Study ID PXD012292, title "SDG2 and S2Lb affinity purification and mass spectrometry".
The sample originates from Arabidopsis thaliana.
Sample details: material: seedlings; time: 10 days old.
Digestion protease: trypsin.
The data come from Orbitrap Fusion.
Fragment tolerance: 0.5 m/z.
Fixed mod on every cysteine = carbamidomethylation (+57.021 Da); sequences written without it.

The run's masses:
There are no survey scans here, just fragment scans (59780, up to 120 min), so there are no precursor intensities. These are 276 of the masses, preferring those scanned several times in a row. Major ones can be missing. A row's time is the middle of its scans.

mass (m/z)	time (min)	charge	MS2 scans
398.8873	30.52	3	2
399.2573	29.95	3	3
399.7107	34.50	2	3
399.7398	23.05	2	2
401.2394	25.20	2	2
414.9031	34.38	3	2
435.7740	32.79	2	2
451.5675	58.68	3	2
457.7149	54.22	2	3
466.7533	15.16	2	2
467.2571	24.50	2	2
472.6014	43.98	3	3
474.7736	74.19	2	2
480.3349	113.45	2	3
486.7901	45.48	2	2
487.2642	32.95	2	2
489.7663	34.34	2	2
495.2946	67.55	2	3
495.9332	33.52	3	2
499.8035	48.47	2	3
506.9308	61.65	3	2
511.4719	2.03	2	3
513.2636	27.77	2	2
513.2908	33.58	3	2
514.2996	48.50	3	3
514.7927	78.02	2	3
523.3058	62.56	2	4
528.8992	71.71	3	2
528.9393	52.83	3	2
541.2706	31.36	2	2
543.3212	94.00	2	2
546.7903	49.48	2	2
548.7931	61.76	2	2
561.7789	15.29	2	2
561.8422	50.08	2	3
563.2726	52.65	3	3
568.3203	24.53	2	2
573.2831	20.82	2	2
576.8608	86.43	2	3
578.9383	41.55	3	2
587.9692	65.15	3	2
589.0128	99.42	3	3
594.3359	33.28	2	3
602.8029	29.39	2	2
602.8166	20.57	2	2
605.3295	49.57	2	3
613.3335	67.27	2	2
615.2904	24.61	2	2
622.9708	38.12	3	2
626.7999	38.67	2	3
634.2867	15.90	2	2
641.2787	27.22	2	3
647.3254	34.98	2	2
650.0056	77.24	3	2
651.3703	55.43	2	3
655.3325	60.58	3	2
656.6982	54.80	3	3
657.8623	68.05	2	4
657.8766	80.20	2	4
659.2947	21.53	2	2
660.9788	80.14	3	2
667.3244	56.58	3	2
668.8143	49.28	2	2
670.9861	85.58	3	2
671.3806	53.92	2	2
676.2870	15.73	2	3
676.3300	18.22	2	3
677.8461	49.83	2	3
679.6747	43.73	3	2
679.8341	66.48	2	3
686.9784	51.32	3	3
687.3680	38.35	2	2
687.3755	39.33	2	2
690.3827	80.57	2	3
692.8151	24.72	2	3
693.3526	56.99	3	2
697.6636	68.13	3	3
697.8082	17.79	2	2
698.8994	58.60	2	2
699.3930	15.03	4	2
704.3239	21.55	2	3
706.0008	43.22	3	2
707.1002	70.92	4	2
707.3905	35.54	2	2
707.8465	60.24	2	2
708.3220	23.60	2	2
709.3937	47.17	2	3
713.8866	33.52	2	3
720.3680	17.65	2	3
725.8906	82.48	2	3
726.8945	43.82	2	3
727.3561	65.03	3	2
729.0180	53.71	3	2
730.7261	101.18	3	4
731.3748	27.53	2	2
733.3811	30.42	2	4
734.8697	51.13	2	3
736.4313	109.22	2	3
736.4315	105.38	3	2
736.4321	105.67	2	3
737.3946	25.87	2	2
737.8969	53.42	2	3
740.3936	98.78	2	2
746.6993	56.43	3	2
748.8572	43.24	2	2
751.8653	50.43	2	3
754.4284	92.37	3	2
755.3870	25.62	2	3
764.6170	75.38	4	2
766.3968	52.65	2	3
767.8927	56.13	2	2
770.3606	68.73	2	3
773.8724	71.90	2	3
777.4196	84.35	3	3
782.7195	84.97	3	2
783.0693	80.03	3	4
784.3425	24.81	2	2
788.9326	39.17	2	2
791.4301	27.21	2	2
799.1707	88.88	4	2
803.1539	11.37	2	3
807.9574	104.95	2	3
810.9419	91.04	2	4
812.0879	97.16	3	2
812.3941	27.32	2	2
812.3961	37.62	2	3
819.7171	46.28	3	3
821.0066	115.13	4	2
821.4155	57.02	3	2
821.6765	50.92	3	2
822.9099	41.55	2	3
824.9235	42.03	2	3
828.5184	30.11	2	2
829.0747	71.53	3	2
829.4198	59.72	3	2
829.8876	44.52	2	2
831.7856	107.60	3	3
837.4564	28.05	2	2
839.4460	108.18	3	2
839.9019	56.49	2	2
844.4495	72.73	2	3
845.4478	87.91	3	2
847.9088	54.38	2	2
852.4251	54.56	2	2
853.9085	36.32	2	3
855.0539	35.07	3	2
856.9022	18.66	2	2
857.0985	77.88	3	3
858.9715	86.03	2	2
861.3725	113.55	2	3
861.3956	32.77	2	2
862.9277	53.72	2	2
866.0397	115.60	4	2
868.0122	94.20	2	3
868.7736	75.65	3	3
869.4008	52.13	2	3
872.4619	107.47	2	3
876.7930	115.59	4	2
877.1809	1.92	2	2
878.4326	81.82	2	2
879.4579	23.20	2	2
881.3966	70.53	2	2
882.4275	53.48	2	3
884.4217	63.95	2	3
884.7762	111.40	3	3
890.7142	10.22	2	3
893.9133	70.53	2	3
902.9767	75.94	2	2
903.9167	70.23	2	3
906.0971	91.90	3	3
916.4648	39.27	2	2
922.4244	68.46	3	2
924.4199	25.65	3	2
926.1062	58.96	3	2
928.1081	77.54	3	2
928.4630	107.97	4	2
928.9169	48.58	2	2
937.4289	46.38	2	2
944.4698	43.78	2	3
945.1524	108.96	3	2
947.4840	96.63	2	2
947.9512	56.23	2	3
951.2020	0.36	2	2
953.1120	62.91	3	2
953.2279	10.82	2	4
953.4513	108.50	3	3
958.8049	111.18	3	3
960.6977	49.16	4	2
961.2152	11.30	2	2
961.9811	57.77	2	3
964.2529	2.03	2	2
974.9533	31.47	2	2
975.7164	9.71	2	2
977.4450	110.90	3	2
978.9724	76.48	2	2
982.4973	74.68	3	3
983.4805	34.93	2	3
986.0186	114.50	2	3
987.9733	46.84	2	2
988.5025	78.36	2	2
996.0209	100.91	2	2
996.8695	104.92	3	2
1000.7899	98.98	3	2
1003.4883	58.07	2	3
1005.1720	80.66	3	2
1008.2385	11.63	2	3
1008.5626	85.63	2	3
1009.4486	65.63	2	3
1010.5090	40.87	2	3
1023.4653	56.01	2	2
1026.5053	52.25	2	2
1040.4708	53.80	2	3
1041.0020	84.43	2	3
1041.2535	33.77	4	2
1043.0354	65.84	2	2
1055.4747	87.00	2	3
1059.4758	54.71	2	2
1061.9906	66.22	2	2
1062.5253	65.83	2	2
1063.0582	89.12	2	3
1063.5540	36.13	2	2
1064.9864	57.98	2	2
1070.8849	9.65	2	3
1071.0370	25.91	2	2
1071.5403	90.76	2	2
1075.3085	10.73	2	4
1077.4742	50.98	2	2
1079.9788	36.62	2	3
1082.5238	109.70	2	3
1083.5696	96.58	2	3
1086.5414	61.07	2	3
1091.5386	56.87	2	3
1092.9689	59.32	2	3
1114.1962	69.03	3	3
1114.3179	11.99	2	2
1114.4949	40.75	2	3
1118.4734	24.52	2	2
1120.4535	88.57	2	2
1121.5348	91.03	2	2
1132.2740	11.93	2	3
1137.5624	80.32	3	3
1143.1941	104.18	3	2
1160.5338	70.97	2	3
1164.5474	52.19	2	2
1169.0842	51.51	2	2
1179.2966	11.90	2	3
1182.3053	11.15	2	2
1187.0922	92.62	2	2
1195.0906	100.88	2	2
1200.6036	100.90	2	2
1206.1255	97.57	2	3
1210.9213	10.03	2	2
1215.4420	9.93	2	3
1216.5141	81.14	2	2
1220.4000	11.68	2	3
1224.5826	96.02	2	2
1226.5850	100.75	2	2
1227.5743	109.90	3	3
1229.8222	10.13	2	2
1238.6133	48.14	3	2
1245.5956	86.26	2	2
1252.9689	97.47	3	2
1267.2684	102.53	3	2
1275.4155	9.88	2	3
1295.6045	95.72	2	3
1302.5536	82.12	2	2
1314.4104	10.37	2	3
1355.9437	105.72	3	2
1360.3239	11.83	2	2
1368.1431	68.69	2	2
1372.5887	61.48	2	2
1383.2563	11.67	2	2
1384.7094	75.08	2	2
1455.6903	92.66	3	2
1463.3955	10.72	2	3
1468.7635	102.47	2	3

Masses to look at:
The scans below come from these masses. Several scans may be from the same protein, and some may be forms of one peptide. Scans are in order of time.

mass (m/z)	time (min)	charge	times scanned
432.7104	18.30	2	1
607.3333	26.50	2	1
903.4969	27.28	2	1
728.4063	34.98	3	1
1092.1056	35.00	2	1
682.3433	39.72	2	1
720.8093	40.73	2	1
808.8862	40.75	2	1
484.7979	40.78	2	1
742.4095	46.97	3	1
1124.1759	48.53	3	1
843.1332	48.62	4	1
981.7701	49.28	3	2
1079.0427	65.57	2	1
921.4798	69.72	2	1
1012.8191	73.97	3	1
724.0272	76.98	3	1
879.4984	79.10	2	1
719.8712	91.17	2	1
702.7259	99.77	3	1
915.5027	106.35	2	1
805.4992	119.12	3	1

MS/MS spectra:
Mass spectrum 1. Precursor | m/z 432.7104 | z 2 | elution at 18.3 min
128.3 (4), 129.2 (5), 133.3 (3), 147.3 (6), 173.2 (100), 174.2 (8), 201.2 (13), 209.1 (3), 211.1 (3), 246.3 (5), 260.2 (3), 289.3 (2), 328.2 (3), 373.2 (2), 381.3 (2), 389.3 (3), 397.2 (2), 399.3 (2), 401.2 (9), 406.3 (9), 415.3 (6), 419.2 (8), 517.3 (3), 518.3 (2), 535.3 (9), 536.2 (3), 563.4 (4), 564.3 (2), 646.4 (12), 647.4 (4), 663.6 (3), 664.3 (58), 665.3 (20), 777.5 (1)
Peak identities: y1 +K = 147.3 | y2 +V = 246.3 | y3 +C = 406.3 | y4 +E = 535.3 | y5 +E = 664.3 | y6 +I = 777.5 | b2 +SI = 201.2 | y1-H2O = 129.2 | y4-H2O = 517.3 | y5-H2O = 646.4 | a2 = 173.2 | y4 isotope = 536.2 | y5 isotope = 665.3
Possible peptides:
#1 SIEECVK, 0.99
From: adenosine kinase (AT9943_LOCUS18202, A0A7G2F5E9)

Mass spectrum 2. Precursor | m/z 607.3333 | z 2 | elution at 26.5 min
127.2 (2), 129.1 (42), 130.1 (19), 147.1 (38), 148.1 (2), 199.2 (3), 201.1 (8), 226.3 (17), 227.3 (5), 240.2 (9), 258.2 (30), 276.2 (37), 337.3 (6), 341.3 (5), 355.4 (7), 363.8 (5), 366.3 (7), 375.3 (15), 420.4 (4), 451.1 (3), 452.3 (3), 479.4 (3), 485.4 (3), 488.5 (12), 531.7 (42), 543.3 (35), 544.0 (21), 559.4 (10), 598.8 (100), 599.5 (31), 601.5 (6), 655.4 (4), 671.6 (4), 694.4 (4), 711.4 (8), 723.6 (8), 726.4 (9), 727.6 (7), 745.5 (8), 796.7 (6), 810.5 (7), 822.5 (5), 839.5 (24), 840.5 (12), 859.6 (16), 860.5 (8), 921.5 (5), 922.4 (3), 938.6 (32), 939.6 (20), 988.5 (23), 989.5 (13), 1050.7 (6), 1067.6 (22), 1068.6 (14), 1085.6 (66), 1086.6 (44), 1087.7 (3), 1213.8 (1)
Peak identities: y1 +K = 147.1 | y2 +E = 276.2 | y3 +V = 375.3 | y4 +L = 488.5 | y5 +A = 559.4 | y6 +W = 745.5 | y7 +N = 859.6 | y8 +E = 988.5 | y9 +P = 1085.6 | y9++ = 543.3 | b2 +KP = 226.3 | b3 +E = 355.4 | b5 +NW = 655.4 | b6 +A = 726.4 | b7 +L = 839.5 | b8 +V = 938.6 | b9 +E = 1067.6 | y1-H2O = 129.1 | y2-H2O = 258.2 | b3-H2O = 337.3 | b4-NH3 = 452.3 | b7-NH3 = 822.5 | b8-NH3 = 921.5 | b9-NH3 = 1050.7 | precursor-H2O++ = 598.8 | b7 isotope = 840.5 | y7 isotope = 860.5 | b8-NH3 isotope = 922.4 | b8 isotope = 939.6 | y8 isotope = 989.5 | y9 isotope = 1086.6
Possible peptides:
#1 KPENWALVEK, 0.99
From: adenosine kinase (AT9943_LOCUS18202, A0A7G2F5E9) (or a close relative)

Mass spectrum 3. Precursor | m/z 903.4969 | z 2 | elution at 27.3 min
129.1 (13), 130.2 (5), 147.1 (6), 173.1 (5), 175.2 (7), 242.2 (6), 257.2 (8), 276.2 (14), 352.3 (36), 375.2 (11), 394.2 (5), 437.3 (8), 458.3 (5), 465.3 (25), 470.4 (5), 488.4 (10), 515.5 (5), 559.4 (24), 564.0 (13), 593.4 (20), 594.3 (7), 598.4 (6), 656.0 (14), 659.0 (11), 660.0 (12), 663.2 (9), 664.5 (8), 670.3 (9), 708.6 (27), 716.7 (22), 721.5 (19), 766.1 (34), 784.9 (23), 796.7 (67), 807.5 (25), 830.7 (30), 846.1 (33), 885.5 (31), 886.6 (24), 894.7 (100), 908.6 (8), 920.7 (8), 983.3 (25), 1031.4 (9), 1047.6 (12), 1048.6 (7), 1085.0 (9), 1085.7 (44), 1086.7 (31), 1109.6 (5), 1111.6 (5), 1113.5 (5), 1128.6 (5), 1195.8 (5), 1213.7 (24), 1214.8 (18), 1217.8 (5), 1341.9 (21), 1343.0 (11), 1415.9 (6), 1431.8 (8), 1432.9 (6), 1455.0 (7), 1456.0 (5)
Against scan 2, this peptide measures about 592.33 Da heavier. The peaks in common include that scan's y1, y2, y3, y4, y5 and y9. Moved by the same mass: that scan's b7 to 1431.8 (b12 here).
Peak identities: y1 +K = 147.1 | y2 +E = 276.2 | y3 +V = 375.2 | y4 +L = 488.4 | y5 +A = 559.4 | y9 = 1085.7 | y10 +K = 1213.7 | y11 +K = 1341.9 | y12 +L = 1455.0 | y13++ +H = 796.7 | b3 +VDH = 352.3 | b4 +L = 465.3 | b5 +K = 593.4 | b6 +K = 721.5 | b11++ = 660.0 | b12 +L = 1431.8 | b12++ = 716.7 | b13++ +V = 766.1 | b14++ +E = 830.7 | y1-H2O = 129.1 | y4-H2O = 470.4 | y10-H2O = 1195.8 | y10-H2O++ = 598.4 | a4 = 437.3 | precursor-H2O++ = 894.7 | b5 isotope = 594.3 | y9 isotope = 1086.7 | y10 isotope = 1214.8 | y11 isotope = 1343.0 | b12 isotope = 1432.9 | y12 isotope = 1456.0
Possible peptides:
#1 VDHLKKPENWALVEK, 0.99
From: adenosine kinase (AT9943_LOCUS18202, A0A7G2F5E9)

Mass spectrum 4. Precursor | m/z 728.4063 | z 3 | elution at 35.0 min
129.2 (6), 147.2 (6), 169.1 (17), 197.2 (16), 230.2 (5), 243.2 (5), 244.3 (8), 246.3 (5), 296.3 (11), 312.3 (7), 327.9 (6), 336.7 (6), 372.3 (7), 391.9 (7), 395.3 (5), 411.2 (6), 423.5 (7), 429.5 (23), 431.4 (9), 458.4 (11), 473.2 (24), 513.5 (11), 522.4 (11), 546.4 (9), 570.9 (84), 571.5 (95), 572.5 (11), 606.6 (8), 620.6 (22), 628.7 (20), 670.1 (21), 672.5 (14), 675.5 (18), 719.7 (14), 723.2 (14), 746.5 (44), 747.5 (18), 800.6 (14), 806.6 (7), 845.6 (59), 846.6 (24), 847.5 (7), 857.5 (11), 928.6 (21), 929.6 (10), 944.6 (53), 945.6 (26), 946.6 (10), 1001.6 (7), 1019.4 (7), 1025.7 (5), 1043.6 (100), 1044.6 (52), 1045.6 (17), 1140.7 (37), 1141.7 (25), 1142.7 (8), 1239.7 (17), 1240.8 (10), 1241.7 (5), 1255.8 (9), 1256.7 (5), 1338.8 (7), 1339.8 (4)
Peak identities: y1 +K = 147.2 | y2 +V = 246.3 | y4 +GK = 431.4 | y5 +D = 546.4 | y6 +E = 675.5 | y7 +A = 746.5 | y8 +V = 845.6 | y8++ = 423.5 | y9 +V = 944.6 | y12 +DPV = 1255.8 | y12++ = 628.7 | b4 = 458.4 | b6 +IT = 672.5 | b6++ = 336.7 | b7 +Q = 800.6 | b8 +G = 857.5 | b8++ = 429.5 | b9 +A = 928.6 | b12 +DPV = 1239.7 | b12++ = 620.6 | b13 +V = 1338.8 | b13++ = 670.1 | b14++ +V = 719.7 | b20++ = 1019.4 | a2 = 230.2 | b10-H2O++ or y10-H2O++ = 513.5 | b10++ or y10++ = 522.4 | y11++ or b11++ = 570.9 | y10 or b10 = 1043.6 | y11 or b11 = 1140.7 | y7 isotope = 747.5 | y8 isotope = 846.6 | b9 isotope = 929.6 | y9 isotope = 945.6 | b12 isotope = 1240.8 | y12 isotope = 1256.7 | b13 isotope = 1339.8
Possible peptides:
#1 RTTVITQGADPVVVAEDGKVK, 0.99
From: adenosine kinase (AT9943_LOCUS18202, A0A7G2F5E9) (or a close relative)

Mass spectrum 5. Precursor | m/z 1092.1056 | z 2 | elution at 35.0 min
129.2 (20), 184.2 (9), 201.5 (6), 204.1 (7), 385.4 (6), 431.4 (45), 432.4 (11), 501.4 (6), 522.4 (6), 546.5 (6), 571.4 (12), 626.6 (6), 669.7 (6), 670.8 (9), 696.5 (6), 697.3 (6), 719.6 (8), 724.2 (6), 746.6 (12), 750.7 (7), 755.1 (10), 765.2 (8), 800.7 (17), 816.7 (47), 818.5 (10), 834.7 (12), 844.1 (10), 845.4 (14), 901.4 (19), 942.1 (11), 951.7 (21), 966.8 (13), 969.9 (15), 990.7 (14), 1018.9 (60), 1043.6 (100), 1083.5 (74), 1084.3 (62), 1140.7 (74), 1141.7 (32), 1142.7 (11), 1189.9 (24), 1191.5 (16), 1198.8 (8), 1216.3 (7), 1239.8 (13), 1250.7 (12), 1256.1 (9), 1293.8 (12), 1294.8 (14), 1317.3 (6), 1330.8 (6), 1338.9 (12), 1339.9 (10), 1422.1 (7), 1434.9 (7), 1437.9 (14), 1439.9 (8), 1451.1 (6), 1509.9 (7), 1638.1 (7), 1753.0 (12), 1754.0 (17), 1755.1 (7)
The same neutral mass as scan 4, at another charge and at about the same time. Shared peaks include that scan's b7, b12, b13, b14++, y4, y5 and y8.
Peak identities: y4 = 431.4 | y5 +D = 546.5 | y8 +VAE = 845.4 | y11 +PVV = 1140.7 | b5 = 571.4 | b7 +TQ = 800.7 | b12 = 1239.8 | b13 +V = 1338.9 | b14 +V = 1437.9 | b14++ = 719.6 | b15++ +A = 755.1 | b16 +E = 1638.1 | b17 +D = 1753.0 | b19++ +GK = 969.9 | a1 or y1-H2O = 129.2 | y10 or b10 = 1043.6 | precursor-H2O++ = 1083.5 | y4 isotope = 432.4 | y11 isotope = 1141.7 | b13 isotope = 1339.9
Possible peptides:
#1 RTTVITQGADPVVVAEDGKVK, 0.99
From: adenosine kinase (AT9943_LOCUS18202, A0A7G2F5E9) (or a close relative)

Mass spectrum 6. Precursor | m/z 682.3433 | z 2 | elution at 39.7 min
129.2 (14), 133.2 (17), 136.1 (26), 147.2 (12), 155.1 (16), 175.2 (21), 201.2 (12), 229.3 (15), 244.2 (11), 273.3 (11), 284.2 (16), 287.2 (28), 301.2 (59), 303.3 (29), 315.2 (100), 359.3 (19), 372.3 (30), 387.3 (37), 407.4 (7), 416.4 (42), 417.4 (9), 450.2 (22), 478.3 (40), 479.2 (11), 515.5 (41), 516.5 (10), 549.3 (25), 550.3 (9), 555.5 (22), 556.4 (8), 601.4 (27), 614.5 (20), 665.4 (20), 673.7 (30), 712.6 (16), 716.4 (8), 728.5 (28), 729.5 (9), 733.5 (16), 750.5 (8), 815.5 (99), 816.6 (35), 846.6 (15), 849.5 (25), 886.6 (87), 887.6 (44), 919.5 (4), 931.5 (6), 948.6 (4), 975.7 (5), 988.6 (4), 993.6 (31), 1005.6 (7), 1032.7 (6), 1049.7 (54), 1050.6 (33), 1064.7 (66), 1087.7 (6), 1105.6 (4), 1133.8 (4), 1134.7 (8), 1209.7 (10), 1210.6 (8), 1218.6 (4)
Peak identities: y1 +R = 175.2 | y2 +Q = 303.3 | y3 +I = 416.4 | y4 +V = 515.5 | y5 +V = 614.5 | y6 +N = 728.5 | y7 +S = 815.5 | y8 +A = 886.6 | y9 +Y = 1049.7 | y10 +C = 1209.7 | b2 +(+26)-AG = 155.1 | b3 +C = 315.2 | b4 +Y = 478.3 | b5 +A = 549.3 | b7 +SN = 750.5 | b8 +V = 849.5 | b9 +V = 948.6 | y9-NH3 = 1032.7 | b9-NH3 = 931.5 | a3 = 287.2 | a4 = 450.2 | precursor-H2O++ = 673.7 | imm(Y) = 136.1 | y3 isotope = 417.4 | b4 isotope = 479.2 | y4 isotope = 516.5 | b5 isotope = 550.3 | y6 isotope = 729.5 | y7 isotope = 816.6 | y8 isotope = 887.6 | y9 isotope = 1050.6 | y10 isotope = 1210.6
Possible peptides:
#1 (+26)-AGCYASNVVIQR, 0.90
From: adenosine kinase (AT9943_LOCUS18202, A0A7G2F5E9) (or a close relative)

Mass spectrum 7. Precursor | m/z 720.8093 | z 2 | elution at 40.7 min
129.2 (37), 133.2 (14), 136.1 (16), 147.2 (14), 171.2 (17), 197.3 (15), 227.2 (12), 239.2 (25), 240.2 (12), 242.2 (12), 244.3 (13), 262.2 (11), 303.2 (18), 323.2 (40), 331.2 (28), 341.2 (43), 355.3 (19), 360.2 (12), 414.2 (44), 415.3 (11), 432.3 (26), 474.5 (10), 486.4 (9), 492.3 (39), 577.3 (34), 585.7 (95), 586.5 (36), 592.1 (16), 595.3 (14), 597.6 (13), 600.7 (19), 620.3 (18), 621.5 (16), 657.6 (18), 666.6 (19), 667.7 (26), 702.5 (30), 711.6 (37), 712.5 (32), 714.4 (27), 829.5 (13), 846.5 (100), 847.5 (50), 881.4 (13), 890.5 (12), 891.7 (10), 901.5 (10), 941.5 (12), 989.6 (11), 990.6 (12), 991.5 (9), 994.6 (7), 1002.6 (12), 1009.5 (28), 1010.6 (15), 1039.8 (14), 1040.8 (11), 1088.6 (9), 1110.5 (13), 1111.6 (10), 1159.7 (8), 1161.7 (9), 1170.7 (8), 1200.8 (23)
Peak identities: y1 +N = 133.2 | y4 +PDF = 492.3 | y5 +K = 620.3 | y7 +PE = 846.5 | y8 +Y = 1009.5 | y9 +T = 1110.5 | b2 +(+26)-SG = 171.2 | b3 +C = 331.2 | b4 +T = 432.3 | b5 +Y = 595.3 | b10 = 1161.7 | y2-H2O = 262.2 | y7-NH3 = 829.5 | b4-H2O = 414.2 | b5-H2O = 577.3 | a3 = 303.2 | precursor-H2O++ = 711.6 | imm(Y) = 136.1 | b4-H2O isotope = 415.3 | y7 isotope = 847.5 | y8 isotope = 1010.6 | y9 isotope = 1111.6
Possible peptides:
#1 (+26)-SGCTYPEKPDFN, 0.85
#2 something unlisted, 0.15
From: adenosine kinase (AT9943_LOCUS18202, A0A7G2F5E9) (or a close relative)

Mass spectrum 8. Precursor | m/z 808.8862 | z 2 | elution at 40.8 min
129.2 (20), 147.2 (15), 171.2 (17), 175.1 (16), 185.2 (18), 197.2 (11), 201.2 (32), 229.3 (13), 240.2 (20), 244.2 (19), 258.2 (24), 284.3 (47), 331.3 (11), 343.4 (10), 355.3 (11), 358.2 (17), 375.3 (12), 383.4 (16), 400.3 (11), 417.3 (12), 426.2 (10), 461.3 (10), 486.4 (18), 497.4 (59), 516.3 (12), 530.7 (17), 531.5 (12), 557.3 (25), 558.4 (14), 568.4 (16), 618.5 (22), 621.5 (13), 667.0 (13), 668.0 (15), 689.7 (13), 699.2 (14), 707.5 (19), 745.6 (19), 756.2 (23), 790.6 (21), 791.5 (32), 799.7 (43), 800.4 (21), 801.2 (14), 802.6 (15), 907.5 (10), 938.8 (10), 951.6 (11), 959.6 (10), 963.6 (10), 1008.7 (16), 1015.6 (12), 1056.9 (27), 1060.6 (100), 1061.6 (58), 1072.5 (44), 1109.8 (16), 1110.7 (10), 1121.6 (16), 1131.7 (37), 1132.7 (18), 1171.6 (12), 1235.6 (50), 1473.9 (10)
Peak identities: y1 +K = 147.2 | y2 +P = 244.2 | y3 +S = 331.3 | y9 = 963.6 | y10 +P = 1060.6 | y11 +A = 1131.7 | b2 +DI = 229.3 | b3 +E = 358.2 | b4 +Q = 486.4 | b5 +A = 557.3 | y1-H2O = 129.2 | a2 = 201.2 | precursor-H2O++ = 799.7 | y10 isotope = 1061.6 | y11 isotope = 1132.7
Possible peptides:
#1 DIEQAPTESDSLSPK, 0.99
From: RIC1 C-terminal alpha solenoid region domain-containing protein (C24_LOCUS16402, A0A5S9XMS9)

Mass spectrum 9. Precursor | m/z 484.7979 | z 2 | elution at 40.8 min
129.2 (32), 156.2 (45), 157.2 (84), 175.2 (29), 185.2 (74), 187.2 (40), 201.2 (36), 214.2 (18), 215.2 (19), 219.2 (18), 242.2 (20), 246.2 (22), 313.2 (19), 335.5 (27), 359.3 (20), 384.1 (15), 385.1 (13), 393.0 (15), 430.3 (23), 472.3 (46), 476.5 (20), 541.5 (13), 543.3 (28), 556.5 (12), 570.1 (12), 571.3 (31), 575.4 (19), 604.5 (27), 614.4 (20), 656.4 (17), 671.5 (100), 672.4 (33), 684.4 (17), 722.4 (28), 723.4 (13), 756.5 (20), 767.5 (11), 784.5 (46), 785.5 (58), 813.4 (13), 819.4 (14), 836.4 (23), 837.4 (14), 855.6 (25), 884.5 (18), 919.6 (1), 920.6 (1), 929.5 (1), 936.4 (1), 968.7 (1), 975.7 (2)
Peak identities: y1 +R = 175.2 | y3 +SP = 359.3 | y4 +I = 472.3 | y5 +A = 543.3 | y6 +A = 614.4 | y7 +G = 671.5 | y8 +I = 784.5 | y8++ = 393.0 | y9 +A = 855.6 | b2 +IA = 185.2 | a2 or y1-H2O = 157.2 | y7 isotope = 672.4
Possible peptides:
#1 IAIGAAISPR, 0.99
From: Neprosin PEP catalytic domain-containing protein (At1g70550, A0A178WHU8)

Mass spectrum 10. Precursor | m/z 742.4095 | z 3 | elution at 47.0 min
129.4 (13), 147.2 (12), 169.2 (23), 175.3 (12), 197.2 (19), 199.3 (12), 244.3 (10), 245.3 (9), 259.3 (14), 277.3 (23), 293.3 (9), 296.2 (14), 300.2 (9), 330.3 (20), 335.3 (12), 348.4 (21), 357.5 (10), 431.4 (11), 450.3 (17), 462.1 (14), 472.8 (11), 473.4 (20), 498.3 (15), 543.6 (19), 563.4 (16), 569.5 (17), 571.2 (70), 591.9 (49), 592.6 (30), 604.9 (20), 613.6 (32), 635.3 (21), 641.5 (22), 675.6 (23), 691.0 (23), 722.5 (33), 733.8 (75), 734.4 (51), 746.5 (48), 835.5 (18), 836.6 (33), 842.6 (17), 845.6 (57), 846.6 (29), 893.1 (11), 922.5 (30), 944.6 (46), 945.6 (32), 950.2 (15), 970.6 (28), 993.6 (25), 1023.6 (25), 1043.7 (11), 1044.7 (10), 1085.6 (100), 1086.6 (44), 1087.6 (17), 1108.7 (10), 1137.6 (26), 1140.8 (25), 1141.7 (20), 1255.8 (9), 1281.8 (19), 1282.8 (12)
Peak identities: y1 +K = 147.2 | y4 +GKV = 431.4 | y6 +ED = 675.6 | y7 +A = 746.5 | y8 +V = 845.6 | y9 +V = 944.6 | y10 +V = 1043.7 | y11 +P = 1140.8 | y11++ = 571.2 | y12 +D = 1255.8 | y14+++ +GA = 462.1 | b1 +(ac)-R = 199.3 | b2 +T = 300.2 | b5 +TVI = 613.6 | b7 +TQ = 842.6 | b8++ +G = 450.3 | b9 +A = 970.6 | b10 +D = 1085.6 | b10++ = 543.6 | b11++ +P = 591.9 | b12 +V = 1281.8 | b12++ = 641.5 | b13++ +V = 691.0 | y8 isotope = 846.6 | y9 isotope = 945.6 | b10 isotope = 1086.6 | y11 isotope = 1141.7 | b12 isotope = 1282.8
Possible peptides:
#1 (ac)-RTTVITQGADPVVVAEDGKVK, 0.45
#2 something unlisted, 0.55
From: adenosine kinase (AT9943_LOCUS18202, A0A7G2F5E9) (or a close relative), if the peptide is right

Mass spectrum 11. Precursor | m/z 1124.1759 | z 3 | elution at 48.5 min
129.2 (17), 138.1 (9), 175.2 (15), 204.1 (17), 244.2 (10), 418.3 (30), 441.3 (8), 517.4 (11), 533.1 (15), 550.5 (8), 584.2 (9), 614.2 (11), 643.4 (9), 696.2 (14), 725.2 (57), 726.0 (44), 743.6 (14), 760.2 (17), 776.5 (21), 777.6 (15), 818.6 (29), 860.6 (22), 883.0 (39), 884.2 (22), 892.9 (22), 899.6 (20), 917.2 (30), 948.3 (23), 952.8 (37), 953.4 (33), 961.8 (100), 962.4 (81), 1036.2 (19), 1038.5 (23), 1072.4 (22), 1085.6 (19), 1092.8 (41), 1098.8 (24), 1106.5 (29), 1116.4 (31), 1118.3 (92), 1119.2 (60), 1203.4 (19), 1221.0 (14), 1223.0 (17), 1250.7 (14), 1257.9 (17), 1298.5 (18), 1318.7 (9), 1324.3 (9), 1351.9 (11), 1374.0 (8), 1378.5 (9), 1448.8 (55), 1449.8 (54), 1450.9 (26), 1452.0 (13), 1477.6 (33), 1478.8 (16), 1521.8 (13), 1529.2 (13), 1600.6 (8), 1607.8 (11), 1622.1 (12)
Peak identities: y1 +R = 175.2 | y4 +GGE = 418.3 | y5 +V = 517.4 | y7 +CV = 776.5 | y10 +CGV = 1092.8 | y12 +GT = 1250.7 | y13 +T = 1351.9 | y14 +P = 1448.8 | y14++ = 725.2 | y20++ = 1072.4 | y25++ = 1378.5 | y28++ +AAG = 1477.6 | b2 +KD = 244.2 | b11++ = 533.1 | b13++ +YY = 696.2 | b18++ = 961.8 | b18-H2O++ = 952.8 | a10 = 899.6 | b17-H2O++ or y18-H2O++ = 917.2 | precursor-H2O+++ = 1118.3 | y14 isotope = 1449.8
Possible peptides:
#1 KDATAAGVNVHYYEDESAPTGTCGVCVVGGER as its M+1 isotope, 0.60
#2 KDATAAGVN(deam)VHYYEDESAPTGTCGVCVVGGER, 0.20
#3 something unlisted, 0.20
The extra dalton could be deamidation or an isotope peak.
From: adenosine kinase (AT9943_LOCUS18202, A0A7G2F5E9), if the peptide is right

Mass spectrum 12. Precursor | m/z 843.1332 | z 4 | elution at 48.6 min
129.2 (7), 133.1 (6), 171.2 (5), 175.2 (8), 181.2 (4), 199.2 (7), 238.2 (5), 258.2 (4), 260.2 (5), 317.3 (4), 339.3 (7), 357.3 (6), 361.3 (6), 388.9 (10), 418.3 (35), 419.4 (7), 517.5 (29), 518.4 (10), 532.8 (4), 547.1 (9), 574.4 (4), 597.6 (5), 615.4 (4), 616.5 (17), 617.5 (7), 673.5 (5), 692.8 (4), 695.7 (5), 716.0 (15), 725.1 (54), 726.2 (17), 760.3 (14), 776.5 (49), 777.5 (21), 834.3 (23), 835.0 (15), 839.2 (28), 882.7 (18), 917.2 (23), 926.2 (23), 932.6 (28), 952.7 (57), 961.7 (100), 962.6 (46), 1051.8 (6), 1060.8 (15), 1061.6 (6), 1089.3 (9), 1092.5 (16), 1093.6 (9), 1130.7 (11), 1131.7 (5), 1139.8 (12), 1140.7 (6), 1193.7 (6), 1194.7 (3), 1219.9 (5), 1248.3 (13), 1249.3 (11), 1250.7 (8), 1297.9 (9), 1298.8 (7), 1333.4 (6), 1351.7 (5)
Peak identities: y1 +R = 175.2 | y3 +GE = 361.3 | y3++ = 181.2 | y4 +G = 418.3 | y5 +V = 517.5 | y6 +V = 616.5 | y7 +C = 776.5 | y7++ = 388.9 | y9 +GV = 932.6 | y10 +C = 1092.5 | y10++ = 547.1 | y11 +T = 1193.7 | y12 +G = 1250.7 | y13 +T = 1351.7 | y14++ +P = 725.1 | b7 = 615.4 | b16++ = 882.7 | b18++ +SA = 961.7 | b20++ +PT = 1060.8 | b21++ +G = 1089.3 | b22++ +T = 1139.8 | b23++ +C = 1219.9 | b24++ +G = 1248.3 | b25++ +V = 1297.9 | b18-H2O++ = 952.7 | b20-H2O++ = 1051.8 | b22-H2O++ = 1130.7 | b17-H2O++ or y18-H2O++ = 917.2 | y18++ or b17++ = 926.2 | y4 isotope = 419.4 | y5 isotope = 518.4 | y6 isotope = 617.5 | y7 isotope = 777.5 | y10 isotope = 1093.6 | y11 isotope = 1194.7
Possible peptides:
#1 KDATAAGVNVHYYEDESAPTGTCGVCVVGGER, 0.99
From: adenosine kinase (AT9943_LOCUS18202, A0A7G2F5E9)

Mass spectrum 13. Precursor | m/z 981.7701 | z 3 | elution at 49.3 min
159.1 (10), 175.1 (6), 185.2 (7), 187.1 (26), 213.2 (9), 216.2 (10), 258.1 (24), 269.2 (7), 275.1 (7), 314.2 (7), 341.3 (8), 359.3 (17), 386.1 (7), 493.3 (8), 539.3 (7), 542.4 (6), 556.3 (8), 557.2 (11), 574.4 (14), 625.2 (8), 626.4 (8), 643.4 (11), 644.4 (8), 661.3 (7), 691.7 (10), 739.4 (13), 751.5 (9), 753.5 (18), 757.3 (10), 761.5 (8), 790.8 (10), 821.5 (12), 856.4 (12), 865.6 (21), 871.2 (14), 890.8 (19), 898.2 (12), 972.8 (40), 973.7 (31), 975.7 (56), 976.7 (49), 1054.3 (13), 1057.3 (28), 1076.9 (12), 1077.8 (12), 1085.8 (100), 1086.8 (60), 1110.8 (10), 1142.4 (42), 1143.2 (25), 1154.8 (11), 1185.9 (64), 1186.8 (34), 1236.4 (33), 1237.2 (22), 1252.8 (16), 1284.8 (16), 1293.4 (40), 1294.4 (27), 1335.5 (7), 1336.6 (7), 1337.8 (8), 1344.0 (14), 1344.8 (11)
Peak identities: y2 +QK = 275.1 | y4 +AM(ox) = 493.3 | y7 +AEK = 821.5 | y15++ = 865.6 | y17++ +GY = 975.7 | y18++ +Y = 1057.3 | y19++ +G = 1085.8 | y20++ +L = 1142.4 | y21++ +S = 1185.9 | y21+++ = 790.8 | y22++ +T = 1236.4 | y23++ +N = 1293.4 | y24++ +T = 1344.0 | b2 +DA = 187.1 | b3 +A = 258.1 | b4 +T = 359.3 | b6 +NT = 574.4 | b7 +S = 661.3 | y12-NH3 = 1336.6 | b4-H2O = 341.3 | b6-H2O = 556.3 | b7-H2O = 643.4 | b8-NH3 = 757.3 | b24-H2O++ = 1252.8 | a2 = 159.1
Possible peptides:
#1 DAATNTSLGYGYVNYSNTDDAEKAM(ox)QK, 0.99
From: Polyadenylate-binding protein 4 (PAB4, O22173)

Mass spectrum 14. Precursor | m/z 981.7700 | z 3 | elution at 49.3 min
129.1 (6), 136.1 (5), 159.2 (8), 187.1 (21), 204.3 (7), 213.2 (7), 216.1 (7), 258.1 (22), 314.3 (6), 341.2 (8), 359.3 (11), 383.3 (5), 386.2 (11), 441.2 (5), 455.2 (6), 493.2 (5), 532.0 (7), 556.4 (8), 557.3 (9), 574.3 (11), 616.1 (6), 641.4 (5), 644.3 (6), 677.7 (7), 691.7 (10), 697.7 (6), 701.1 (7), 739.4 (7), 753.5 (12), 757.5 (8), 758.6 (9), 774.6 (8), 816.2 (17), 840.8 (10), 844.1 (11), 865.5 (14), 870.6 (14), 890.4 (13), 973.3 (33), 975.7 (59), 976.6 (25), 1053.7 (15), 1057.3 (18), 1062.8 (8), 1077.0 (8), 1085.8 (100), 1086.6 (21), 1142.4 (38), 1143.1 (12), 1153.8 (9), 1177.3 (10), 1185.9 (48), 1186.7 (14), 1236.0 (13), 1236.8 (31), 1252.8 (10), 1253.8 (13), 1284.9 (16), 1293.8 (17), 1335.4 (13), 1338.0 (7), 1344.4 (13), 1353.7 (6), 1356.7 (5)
Same precursor as scan 13 and at about the same time. Shared peaks include scan 13's y4, y15++, y17++, y18++, y19++, y20++, y21++ and y22++.
Peak identities: y4 = 493.2 | y12 = 1353.7 | y13++ +Y = 758.6 | y14++ +N = 816.2 | y15++ +V = 865.5 | y17++ +GY = 975.7 | y18++ +Y = 1057.3 | y19++ +G = 1085.8 | y20++ +L = 1142.4 | y21++ +S = 1185.9 | y22++ +T = 1236.0 | b2 +DA = 187.1 | b3 +A = 258.1 | b4 +T = 359.3 | b6 +NT = 574.3 | b8 +SL = 774.6 | y1-H2O = 129.1 | b4-H2O = 341.2 | b5-H2O = 455.2 | b6-H2O = 556.4 | b6-NH3 = 557.3 | b7-NH3 = 644.3 | b24-H2O++ = 1252.8 | a2 = 159.2 | imm(Y) = 136.1
Possible peptides:
#1 DAATNTSLGYGYVNYSNTDDAEKAM(ox)QK, 0.99
From: Polyadenylate-binding protein 4 (PAB4, O22173)

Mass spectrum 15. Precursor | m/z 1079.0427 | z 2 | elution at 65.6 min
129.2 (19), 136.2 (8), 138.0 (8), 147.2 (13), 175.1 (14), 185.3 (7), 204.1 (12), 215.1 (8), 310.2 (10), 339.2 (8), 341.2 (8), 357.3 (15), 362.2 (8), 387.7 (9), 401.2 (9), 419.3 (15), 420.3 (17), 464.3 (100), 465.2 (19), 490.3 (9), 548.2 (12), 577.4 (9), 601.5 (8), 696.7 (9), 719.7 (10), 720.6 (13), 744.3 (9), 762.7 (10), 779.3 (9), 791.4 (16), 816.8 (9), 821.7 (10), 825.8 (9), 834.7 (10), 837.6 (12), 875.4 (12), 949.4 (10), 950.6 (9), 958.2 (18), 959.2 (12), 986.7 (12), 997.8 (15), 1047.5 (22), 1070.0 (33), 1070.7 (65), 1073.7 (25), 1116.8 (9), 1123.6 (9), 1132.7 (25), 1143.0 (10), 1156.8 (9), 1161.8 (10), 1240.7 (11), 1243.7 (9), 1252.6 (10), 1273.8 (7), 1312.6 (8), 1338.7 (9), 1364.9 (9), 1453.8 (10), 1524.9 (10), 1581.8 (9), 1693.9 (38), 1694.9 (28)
Peak identities: y1 +K = 147.2 | y2 +Y = 310.2 | y4 +PG = 464.3 | y5 +L = 577.4 | y10 = 1240.7 | y12 +NV = 1453.8 | y13 +A = 1524.9 | y16++ +NLY = 958.2 | b3 +ELN = 357.3 | b9 = 1073.7 | b14 = 1693.9 | y1-H2O = 129.2 | b3-H2O = 339.2 | a2 = 215.1 | precursor-H2O++ = 1070.0 | imm(Y) = 136.2 | y4 isotope = 465.2 | b14 isotope = 1694.9
Possible peptides:
#1 ELNLYANVRPCYSLPGYK, 0.99
From: adenosine kinase (AT9943_LOCUS18202, A0A7G2F5E9) (or a close relative)

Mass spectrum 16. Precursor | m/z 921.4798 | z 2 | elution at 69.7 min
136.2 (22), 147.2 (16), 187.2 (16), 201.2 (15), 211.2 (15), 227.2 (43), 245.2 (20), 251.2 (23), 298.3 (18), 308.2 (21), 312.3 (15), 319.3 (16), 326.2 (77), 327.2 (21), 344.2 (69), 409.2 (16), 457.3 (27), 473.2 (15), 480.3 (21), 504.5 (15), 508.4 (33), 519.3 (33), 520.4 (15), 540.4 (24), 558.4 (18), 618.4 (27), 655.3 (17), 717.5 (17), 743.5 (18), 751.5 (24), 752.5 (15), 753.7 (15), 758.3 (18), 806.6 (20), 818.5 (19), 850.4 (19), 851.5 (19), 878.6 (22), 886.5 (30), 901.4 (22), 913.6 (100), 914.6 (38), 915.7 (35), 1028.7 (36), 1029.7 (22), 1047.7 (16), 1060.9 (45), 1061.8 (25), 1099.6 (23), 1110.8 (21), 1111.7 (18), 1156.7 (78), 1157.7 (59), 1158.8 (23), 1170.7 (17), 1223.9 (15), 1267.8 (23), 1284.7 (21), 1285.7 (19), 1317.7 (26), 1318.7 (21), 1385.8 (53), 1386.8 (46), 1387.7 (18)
Peak identities: y1 +K = 147.2 | y3 +DG = 319.3 | y5 +AE = 519.3 | y6 +V = 618.4 | y7 +V = 717.5 | y9 +PV = 913.6 | y10 +D = 1028.7 | y11 +A = 1099.6 | y12 +G = 1156.7 | y13 +Q = 1284.7 | y14 +T = 1385.8 | b2 +(ac)-TT = 245.2 | b3 +V = 344.2 | b4 +I = 457.3 | b5 +T = 558.4 | b7 +QG = 743.5 | y2-NH3 = 187.2 | b2-H2O = 227.2 | b3-H2O = 326.2 | b5-H2O = 540.4 | y5 isotope = 520.4 | y9 isotope = 914.6 | y10 isotope = 1029.7 | y12 isotope = 1157.7 | y13 isotope = 1285.7 | y14 isotope = 1386.8
Possible peptides:
#1 (ac)-TTVITQGADPVVVAEDGK, 0.85
#2 something unlisted, 0.15
From: adenosine kinase (AT9943_LOCUS18202, A0A7G2F5E9) (or a close relative)

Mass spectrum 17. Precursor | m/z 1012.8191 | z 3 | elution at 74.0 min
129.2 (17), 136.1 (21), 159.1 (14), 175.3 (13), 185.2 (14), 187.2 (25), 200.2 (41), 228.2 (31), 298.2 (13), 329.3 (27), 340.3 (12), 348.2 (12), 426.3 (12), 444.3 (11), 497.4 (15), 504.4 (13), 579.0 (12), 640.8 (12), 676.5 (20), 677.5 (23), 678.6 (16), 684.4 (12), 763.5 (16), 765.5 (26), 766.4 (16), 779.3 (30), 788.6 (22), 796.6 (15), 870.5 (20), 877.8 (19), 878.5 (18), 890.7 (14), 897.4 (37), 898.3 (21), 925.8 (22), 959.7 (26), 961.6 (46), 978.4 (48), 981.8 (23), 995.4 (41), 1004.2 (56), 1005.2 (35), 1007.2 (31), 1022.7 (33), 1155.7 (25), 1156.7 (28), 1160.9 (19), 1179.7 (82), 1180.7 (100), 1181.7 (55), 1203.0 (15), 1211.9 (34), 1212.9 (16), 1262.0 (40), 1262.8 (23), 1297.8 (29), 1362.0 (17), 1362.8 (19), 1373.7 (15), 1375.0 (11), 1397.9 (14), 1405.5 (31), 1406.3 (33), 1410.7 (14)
Peak identities: y1 +R = 175.3 | y7 = 765.5 | y8 +I = 878.5 | y10 +GS = 1022.7 | y21++ = 1160.9 | y23++ +TT = 1262.0 | y25++ +EA = 1362.0 | y26++ +S = 1405.5 | b2 +NL = 228.2 | b4 +SE = 444.3 | b3-NH3 = 298.2 | b4-H2O = 426.3 | b5-H2O = 497.4 | a2 = 200.2 | precursor-H2O+++ = 1007.2 | imm(Y) = 136.1 | y7 isotope = 766.4
Possible peptides:
#1 NLSEATTDDELKTTFGQYGSISSAVVM(ox)R, 0.90
From: Polyadenylate-binding protein 4 (PAB4, O22173)

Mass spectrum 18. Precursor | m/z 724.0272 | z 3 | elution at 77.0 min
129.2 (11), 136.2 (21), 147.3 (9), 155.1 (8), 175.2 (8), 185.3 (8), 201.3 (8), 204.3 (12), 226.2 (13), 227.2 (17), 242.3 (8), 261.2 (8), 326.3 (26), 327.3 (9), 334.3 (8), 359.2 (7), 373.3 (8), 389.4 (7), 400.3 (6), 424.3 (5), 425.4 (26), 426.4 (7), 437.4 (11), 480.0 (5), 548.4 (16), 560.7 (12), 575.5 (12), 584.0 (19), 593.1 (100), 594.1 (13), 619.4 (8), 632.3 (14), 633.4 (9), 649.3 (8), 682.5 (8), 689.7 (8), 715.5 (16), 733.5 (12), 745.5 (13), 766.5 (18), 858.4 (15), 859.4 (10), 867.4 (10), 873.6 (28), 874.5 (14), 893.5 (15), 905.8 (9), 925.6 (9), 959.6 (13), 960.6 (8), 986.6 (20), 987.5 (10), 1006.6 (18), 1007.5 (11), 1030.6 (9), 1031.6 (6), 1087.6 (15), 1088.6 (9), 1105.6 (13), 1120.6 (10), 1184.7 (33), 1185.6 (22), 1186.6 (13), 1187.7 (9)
Peak identities: y1 +K = 147.3 | y2 +G = 204.3 | y8 = 858.4 | y9 +T = 959.6 | y10 +A = 1030.6 | y11 +G = 1087.6 | y12 +P = 1184.7 | y12++ = 593.1 | y13++ +I = 649.3 | b5 = 632.3 | b6 +L = 745.5 | b6++ = 373.3 | b7 +Q = 873.6 | b8 +I = 986.6 | y1-H2O = 129.2 | imm(Y) = 136.2 | y8 isotope = 859.4 | b7 isotope = 874.5 | y9 isotope = 960.6 | b8 isotope = 987.5 | y10 isotope = 1031.6 | y11 isotope = 1088.6 | y12 isotope = 1185.6
Possible peptides:
#1 VAQWM(ox)LQIPGATSYM(ox)GSIGK, 0.99
From: adenosine kinase (AT9943_LOCUS18202, A0A7G2F5E9)

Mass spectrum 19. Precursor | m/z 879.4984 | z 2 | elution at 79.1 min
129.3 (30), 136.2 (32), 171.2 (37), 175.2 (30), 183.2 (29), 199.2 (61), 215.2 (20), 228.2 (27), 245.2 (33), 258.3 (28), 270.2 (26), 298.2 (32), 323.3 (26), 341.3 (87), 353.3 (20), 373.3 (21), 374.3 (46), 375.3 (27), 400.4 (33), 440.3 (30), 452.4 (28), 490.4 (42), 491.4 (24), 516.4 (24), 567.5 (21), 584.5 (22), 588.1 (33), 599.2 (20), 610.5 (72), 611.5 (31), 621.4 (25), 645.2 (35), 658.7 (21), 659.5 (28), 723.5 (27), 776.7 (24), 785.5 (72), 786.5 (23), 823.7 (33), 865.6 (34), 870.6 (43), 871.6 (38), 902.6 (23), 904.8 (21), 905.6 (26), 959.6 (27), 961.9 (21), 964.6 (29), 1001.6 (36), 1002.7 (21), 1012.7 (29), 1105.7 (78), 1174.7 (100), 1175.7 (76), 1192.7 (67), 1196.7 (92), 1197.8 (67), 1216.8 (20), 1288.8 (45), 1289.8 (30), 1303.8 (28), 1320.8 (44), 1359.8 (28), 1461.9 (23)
Peak identities: y4 = 490.4 | y7 +M(ox)VE = 865.6 | y8 +V = 964.6 | y10 +PI = 1174.7 | y10++ = 588.1 | y11 +N = 1288.8 | y11++ = 645.2 | y12 +A = 1359.8 | b2 +VV = 199.2 | b3 +V = 298.2 | b6 +TAN = 584.5 | y2-H2O = 228.2 | b5-H2O = 452.4 | b6-NH3 = 567.5 | a2 = 171.2 | a3 = 270.2 | precursor-H2O++ = 870.6 | y10 isotope = 1175.7 | y11 isotope = 1289.8
Possible peptides:
#1 VVVTANPIVM(ox)VEPFVK, 0.99
From: Glycerol-3-phosphate 2-O-acyltransferase 4 (GPAT4, Q9LMM0)

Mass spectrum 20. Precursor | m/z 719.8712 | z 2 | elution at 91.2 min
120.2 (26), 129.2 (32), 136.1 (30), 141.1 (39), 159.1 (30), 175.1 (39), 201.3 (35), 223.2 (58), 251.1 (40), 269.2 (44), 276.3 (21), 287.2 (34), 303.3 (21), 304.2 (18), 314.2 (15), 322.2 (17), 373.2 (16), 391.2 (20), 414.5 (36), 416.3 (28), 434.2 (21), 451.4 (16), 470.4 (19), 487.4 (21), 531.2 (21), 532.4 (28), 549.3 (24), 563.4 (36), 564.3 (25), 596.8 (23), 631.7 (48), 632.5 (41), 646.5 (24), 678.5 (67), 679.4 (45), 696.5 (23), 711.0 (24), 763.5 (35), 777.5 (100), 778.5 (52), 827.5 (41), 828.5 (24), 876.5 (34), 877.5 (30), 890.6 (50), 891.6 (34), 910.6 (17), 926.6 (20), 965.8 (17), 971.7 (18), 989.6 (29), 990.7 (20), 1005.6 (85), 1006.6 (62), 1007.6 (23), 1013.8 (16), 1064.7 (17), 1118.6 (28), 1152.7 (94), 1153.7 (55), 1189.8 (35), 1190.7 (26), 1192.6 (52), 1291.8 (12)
Peak identities: y1 +R = 175.1 | y2 +Q = 303.3 | y3 +L = 416.3 | y4 +F = 563.4 | y5 +D = 678.5 | y6 +V = 777.5 | y7 +I = 890.6 | y8 +D = 1005.6 | y9 +F = 1152.7 | b2 +GT = 159.1 | b3 +Q = 287.2 | b4 +F = 434.2 | b5 +D = 549.3 | b8 +IVD = 876.5 | b2-H2O = 141.1 | b3-H2O = 269.2 | b5-H2O = 531.2 | b10-H2O = 1118.6 | precursor-H2O++ = 711.0 | imm(F) = 120.2 | y6 isotope = 778.5 | y7 isotope = 891.6 | y8 isotope = 1006.6 | y9 isotope = 1153.7
Possible peptides:
#1 GTQFDIVDFLQR, 0.99
From: RIC1 C-terminal alpha solenoid region domain-containing protein (C24_LOCUS16402, A0A5S9XMS9)

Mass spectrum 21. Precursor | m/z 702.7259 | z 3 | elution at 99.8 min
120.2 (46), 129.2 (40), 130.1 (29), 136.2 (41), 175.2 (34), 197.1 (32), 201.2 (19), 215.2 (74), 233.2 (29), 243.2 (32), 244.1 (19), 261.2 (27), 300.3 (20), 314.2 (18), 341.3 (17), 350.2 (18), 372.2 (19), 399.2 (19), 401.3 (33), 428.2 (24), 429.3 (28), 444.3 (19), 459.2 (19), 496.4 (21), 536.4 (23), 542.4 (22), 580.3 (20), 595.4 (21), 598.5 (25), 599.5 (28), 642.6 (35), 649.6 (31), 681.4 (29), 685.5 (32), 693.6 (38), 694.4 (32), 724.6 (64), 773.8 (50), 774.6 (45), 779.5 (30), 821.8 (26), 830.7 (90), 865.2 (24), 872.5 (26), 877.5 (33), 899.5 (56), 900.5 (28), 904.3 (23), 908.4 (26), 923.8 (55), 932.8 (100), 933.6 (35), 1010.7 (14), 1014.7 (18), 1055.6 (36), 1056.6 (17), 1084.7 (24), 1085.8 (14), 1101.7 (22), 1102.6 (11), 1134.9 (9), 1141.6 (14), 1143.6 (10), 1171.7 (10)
Peak identities: y7 = 899.5 | y9 +GK = 1084.7 | y10++ +I = 599.5 | y11++ +S = 642.6 | y12++ +Y = 724.6 | y13++ +V = 773.8 | y14++ +I = 830.7 | y15++ +F = 904.3 | y16++ +G = 932.8 | b2 +EI = 243.2 | b3 +G = 300.3 | y1-H2O = 129.2 | y3-H2O = 428.2 | b5-H2O = 542.4 | b11-H2O++ = 595.4 | a2 = 215.2 | b16++ or y16-H2O++ = 923.8 | imm(F) = 120.2 | imm(Y) = 136.2 | y7 isotope = 900.5 | y9 isotope = 1085.8
Possible peptides:
#1 EIGFIVYSIGKPLDQWLK, 0.99
From: UDP-glucose 6-dehydrogenase 3 (UGD3, Q9LF33)

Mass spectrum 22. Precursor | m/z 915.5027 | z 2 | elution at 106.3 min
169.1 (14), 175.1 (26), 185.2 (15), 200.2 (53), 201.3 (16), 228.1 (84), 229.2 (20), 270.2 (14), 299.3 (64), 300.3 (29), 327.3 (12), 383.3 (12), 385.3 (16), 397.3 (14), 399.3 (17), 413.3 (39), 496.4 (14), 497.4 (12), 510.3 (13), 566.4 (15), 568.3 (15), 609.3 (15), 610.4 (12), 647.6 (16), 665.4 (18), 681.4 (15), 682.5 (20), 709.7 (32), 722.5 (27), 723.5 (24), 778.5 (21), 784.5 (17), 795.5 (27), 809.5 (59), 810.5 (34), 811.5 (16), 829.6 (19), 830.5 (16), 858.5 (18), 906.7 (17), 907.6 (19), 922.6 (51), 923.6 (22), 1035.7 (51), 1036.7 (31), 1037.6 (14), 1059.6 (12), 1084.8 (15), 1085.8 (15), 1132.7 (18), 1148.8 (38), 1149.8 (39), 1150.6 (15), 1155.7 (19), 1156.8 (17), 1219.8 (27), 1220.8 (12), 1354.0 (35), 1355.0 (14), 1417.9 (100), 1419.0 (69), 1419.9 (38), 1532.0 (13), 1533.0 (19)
Peak identities: y1 +R = 175.1 | y4 +MM(ox)L = 566.4 | y6 +GV = 722.5 | y7 +S = 809.5 | y8 +L = 922.6 | y9 +L = 1035.7 | y10 +L = 1148.8 | y11 +A = 1219.8 | y13 +PT = 1417.9 | y13++ = 709.7 | y14 +N = 1532.0 | y16++ +LA = 858.5 | b2 +NL = 228.1 | b3 +A = 299.3 | b4 +N = 413.3 | b5 +P = 510.3 | b7 +TA = 682.5 | b8 +L = 795.5 | y2-H2O = 270.2 | b8-NH3 = 778.5 | a2 = 200.2 | a4 = 385.3 | y5 or b7-NH3 = 665.4 | precursor-H2O++ = 906.7 | y7 isotope = 810.5 | y8 isotope = 923.6 | y9 isotope = 1036.7 | y11 isotope = 1220.8 | y13 isotope = 1419.0
Possible peptides:
#1 NLANPTALLLSGVMM(ox)LR, 0.55
#2 NLANPTALLLSGVM(ox)MLR, 0.40
The peaks do not settle the modification site.
From: adenosine kinase (AT9943_LOCUS18202, A0A7G2F5E9) (or a close relative)

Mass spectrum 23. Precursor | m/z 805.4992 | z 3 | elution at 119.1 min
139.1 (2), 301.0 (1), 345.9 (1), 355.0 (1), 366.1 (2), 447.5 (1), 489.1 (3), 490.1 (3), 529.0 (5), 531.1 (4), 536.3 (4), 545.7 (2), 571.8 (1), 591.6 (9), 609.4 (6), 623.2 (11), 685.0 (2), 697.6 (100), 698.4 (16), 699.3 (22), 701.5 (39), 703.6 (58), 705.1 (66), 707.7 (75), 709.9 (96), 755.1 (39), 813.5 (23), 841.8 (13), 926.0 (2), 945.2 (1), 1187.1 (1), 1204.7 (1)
Peak identities: -
Possible peptides: unidentified

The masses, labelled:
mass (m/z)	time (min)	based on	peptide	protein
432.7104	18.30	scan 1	SIEECVK	adenosine kinase (A0A7G2F5E9)
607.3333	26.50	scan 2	KPENWALVEK	adenosine kinase (A0A7G2F5E9) (or a close relative)
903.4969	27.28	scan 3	VDHLKKPENWALVEK	adenosine kinase (A0A7G2F5E9)
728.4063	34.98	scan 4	RTTVITQGADPVVVAEDGKVK	adenosine kinase (A0A7G2F5E9) (or a close relative)
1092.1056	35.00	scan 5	RTTVITQGADPVVVAEDGKVK	adenosine kinase (A0A7G2F5E9) (or a close relative)
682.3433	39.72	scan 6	(+26)-AGCYASNVVIQR	adenosine kinase (A0A7G2F5E9) (or a close relative)
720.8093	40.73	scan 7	(+26)-SGCTYPEKPDFN	adenosine kinase (A0A7G2F5E9) (or a close relative)
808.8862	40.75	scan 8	DIEQAPTESDSLSPK	RIC1 C-terminal alpha solenoid region domain-containing protein (A0A5S9XMS9)
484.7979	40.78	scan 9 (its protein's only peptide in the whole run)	IAIGAAISPR	Neprosin PEP catalytic domain-containing protein (A0A178WHU8) (rests on one peptide)
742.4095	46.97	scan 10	(ac)-RTTVITQGADPVVVAEDGKVK (only a guess)	adenosine kinase (A0A7G2F5E9) (or a close relative), if the peptide is right
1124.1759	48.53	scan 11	KDATAAGVNVHYYEDESAPTGTCGVCVVGGER as its M+1 isotope (uncertain)	adenosine kinase (A0A7G2F5E9), if the peptide is right
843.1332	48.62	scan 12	KDATAAGVNVHYYEDESAPTGTCGVCVVGGER	adenosine kinase (A0A7G2F5E9)
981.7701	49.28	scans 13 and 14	DAATNTSLGYGYVNYSNTDDAEKAM(ox)QK	PAB4
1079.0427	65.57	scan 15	ELNLYANVRPCYSLPGYK	adenosine kinase (A0A7G2F5E9) (or a close relative)
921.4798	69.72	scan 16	(ac)-TTVITQGADPVVVAEDGK	adenosine kinase (A0A7G2F5E9) (or a close relative)
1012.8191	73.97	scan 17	NLSEATTDDELKTTFGQYGSISSAVVM(ox)R	PAB4
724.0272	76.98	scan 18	VAQWM(ox)LQIPGATSYM(ox)GSIGK	adenosine kinase (A0A7G2F5E9)
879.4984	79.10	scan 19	VVVTANPIVM(ox)VEPFVK	GPAT4
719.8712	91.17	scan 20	GTQFDIVDFLQR	RIC1 C-terminal alpha solenoid region domain-containing protein (A0A5S9XMS9)
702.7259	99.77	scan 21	EIGFIVYSIGKPLDQWLK	UGD3
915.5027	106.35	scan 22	NLANPTALLLSGVMM(ox)LR (site uncertain)	adenosine kinase (A0A7G2F5E9) (or a close relative)
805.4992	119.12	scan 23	no label	-

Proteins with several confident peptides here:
- Scans 1, 2, 3, 4, 5, 6, 7, 12, 15, 16, 18 and 22: 11 peptides of adenosine kinase (AT9943_LOCUS18202, A0A7G2F5E9). These scans cover residues 129-146, 308-324, 434-453, 462-493, 507-521, 615-635 and 670-700 of its 700 residues. 7 of the peptides could also come from a close relative. Scans 10 and 11 may belong here too.
- Scans 8 and 20: 2 peptides of RIC1 C-terminal alpha solenoid region domain-containing protein (C24_LOCUS16402, A0A5S9XMS9). These scans cover residues 930-944 and 1002-1013 of its 1686 residues.
- Scans 13, 14 and 17: 2 peptides of Polyadenylate-binding protein 4 (PAB4, O22173). These scans cover residues 80-106 and 231-258 of its 662 residues.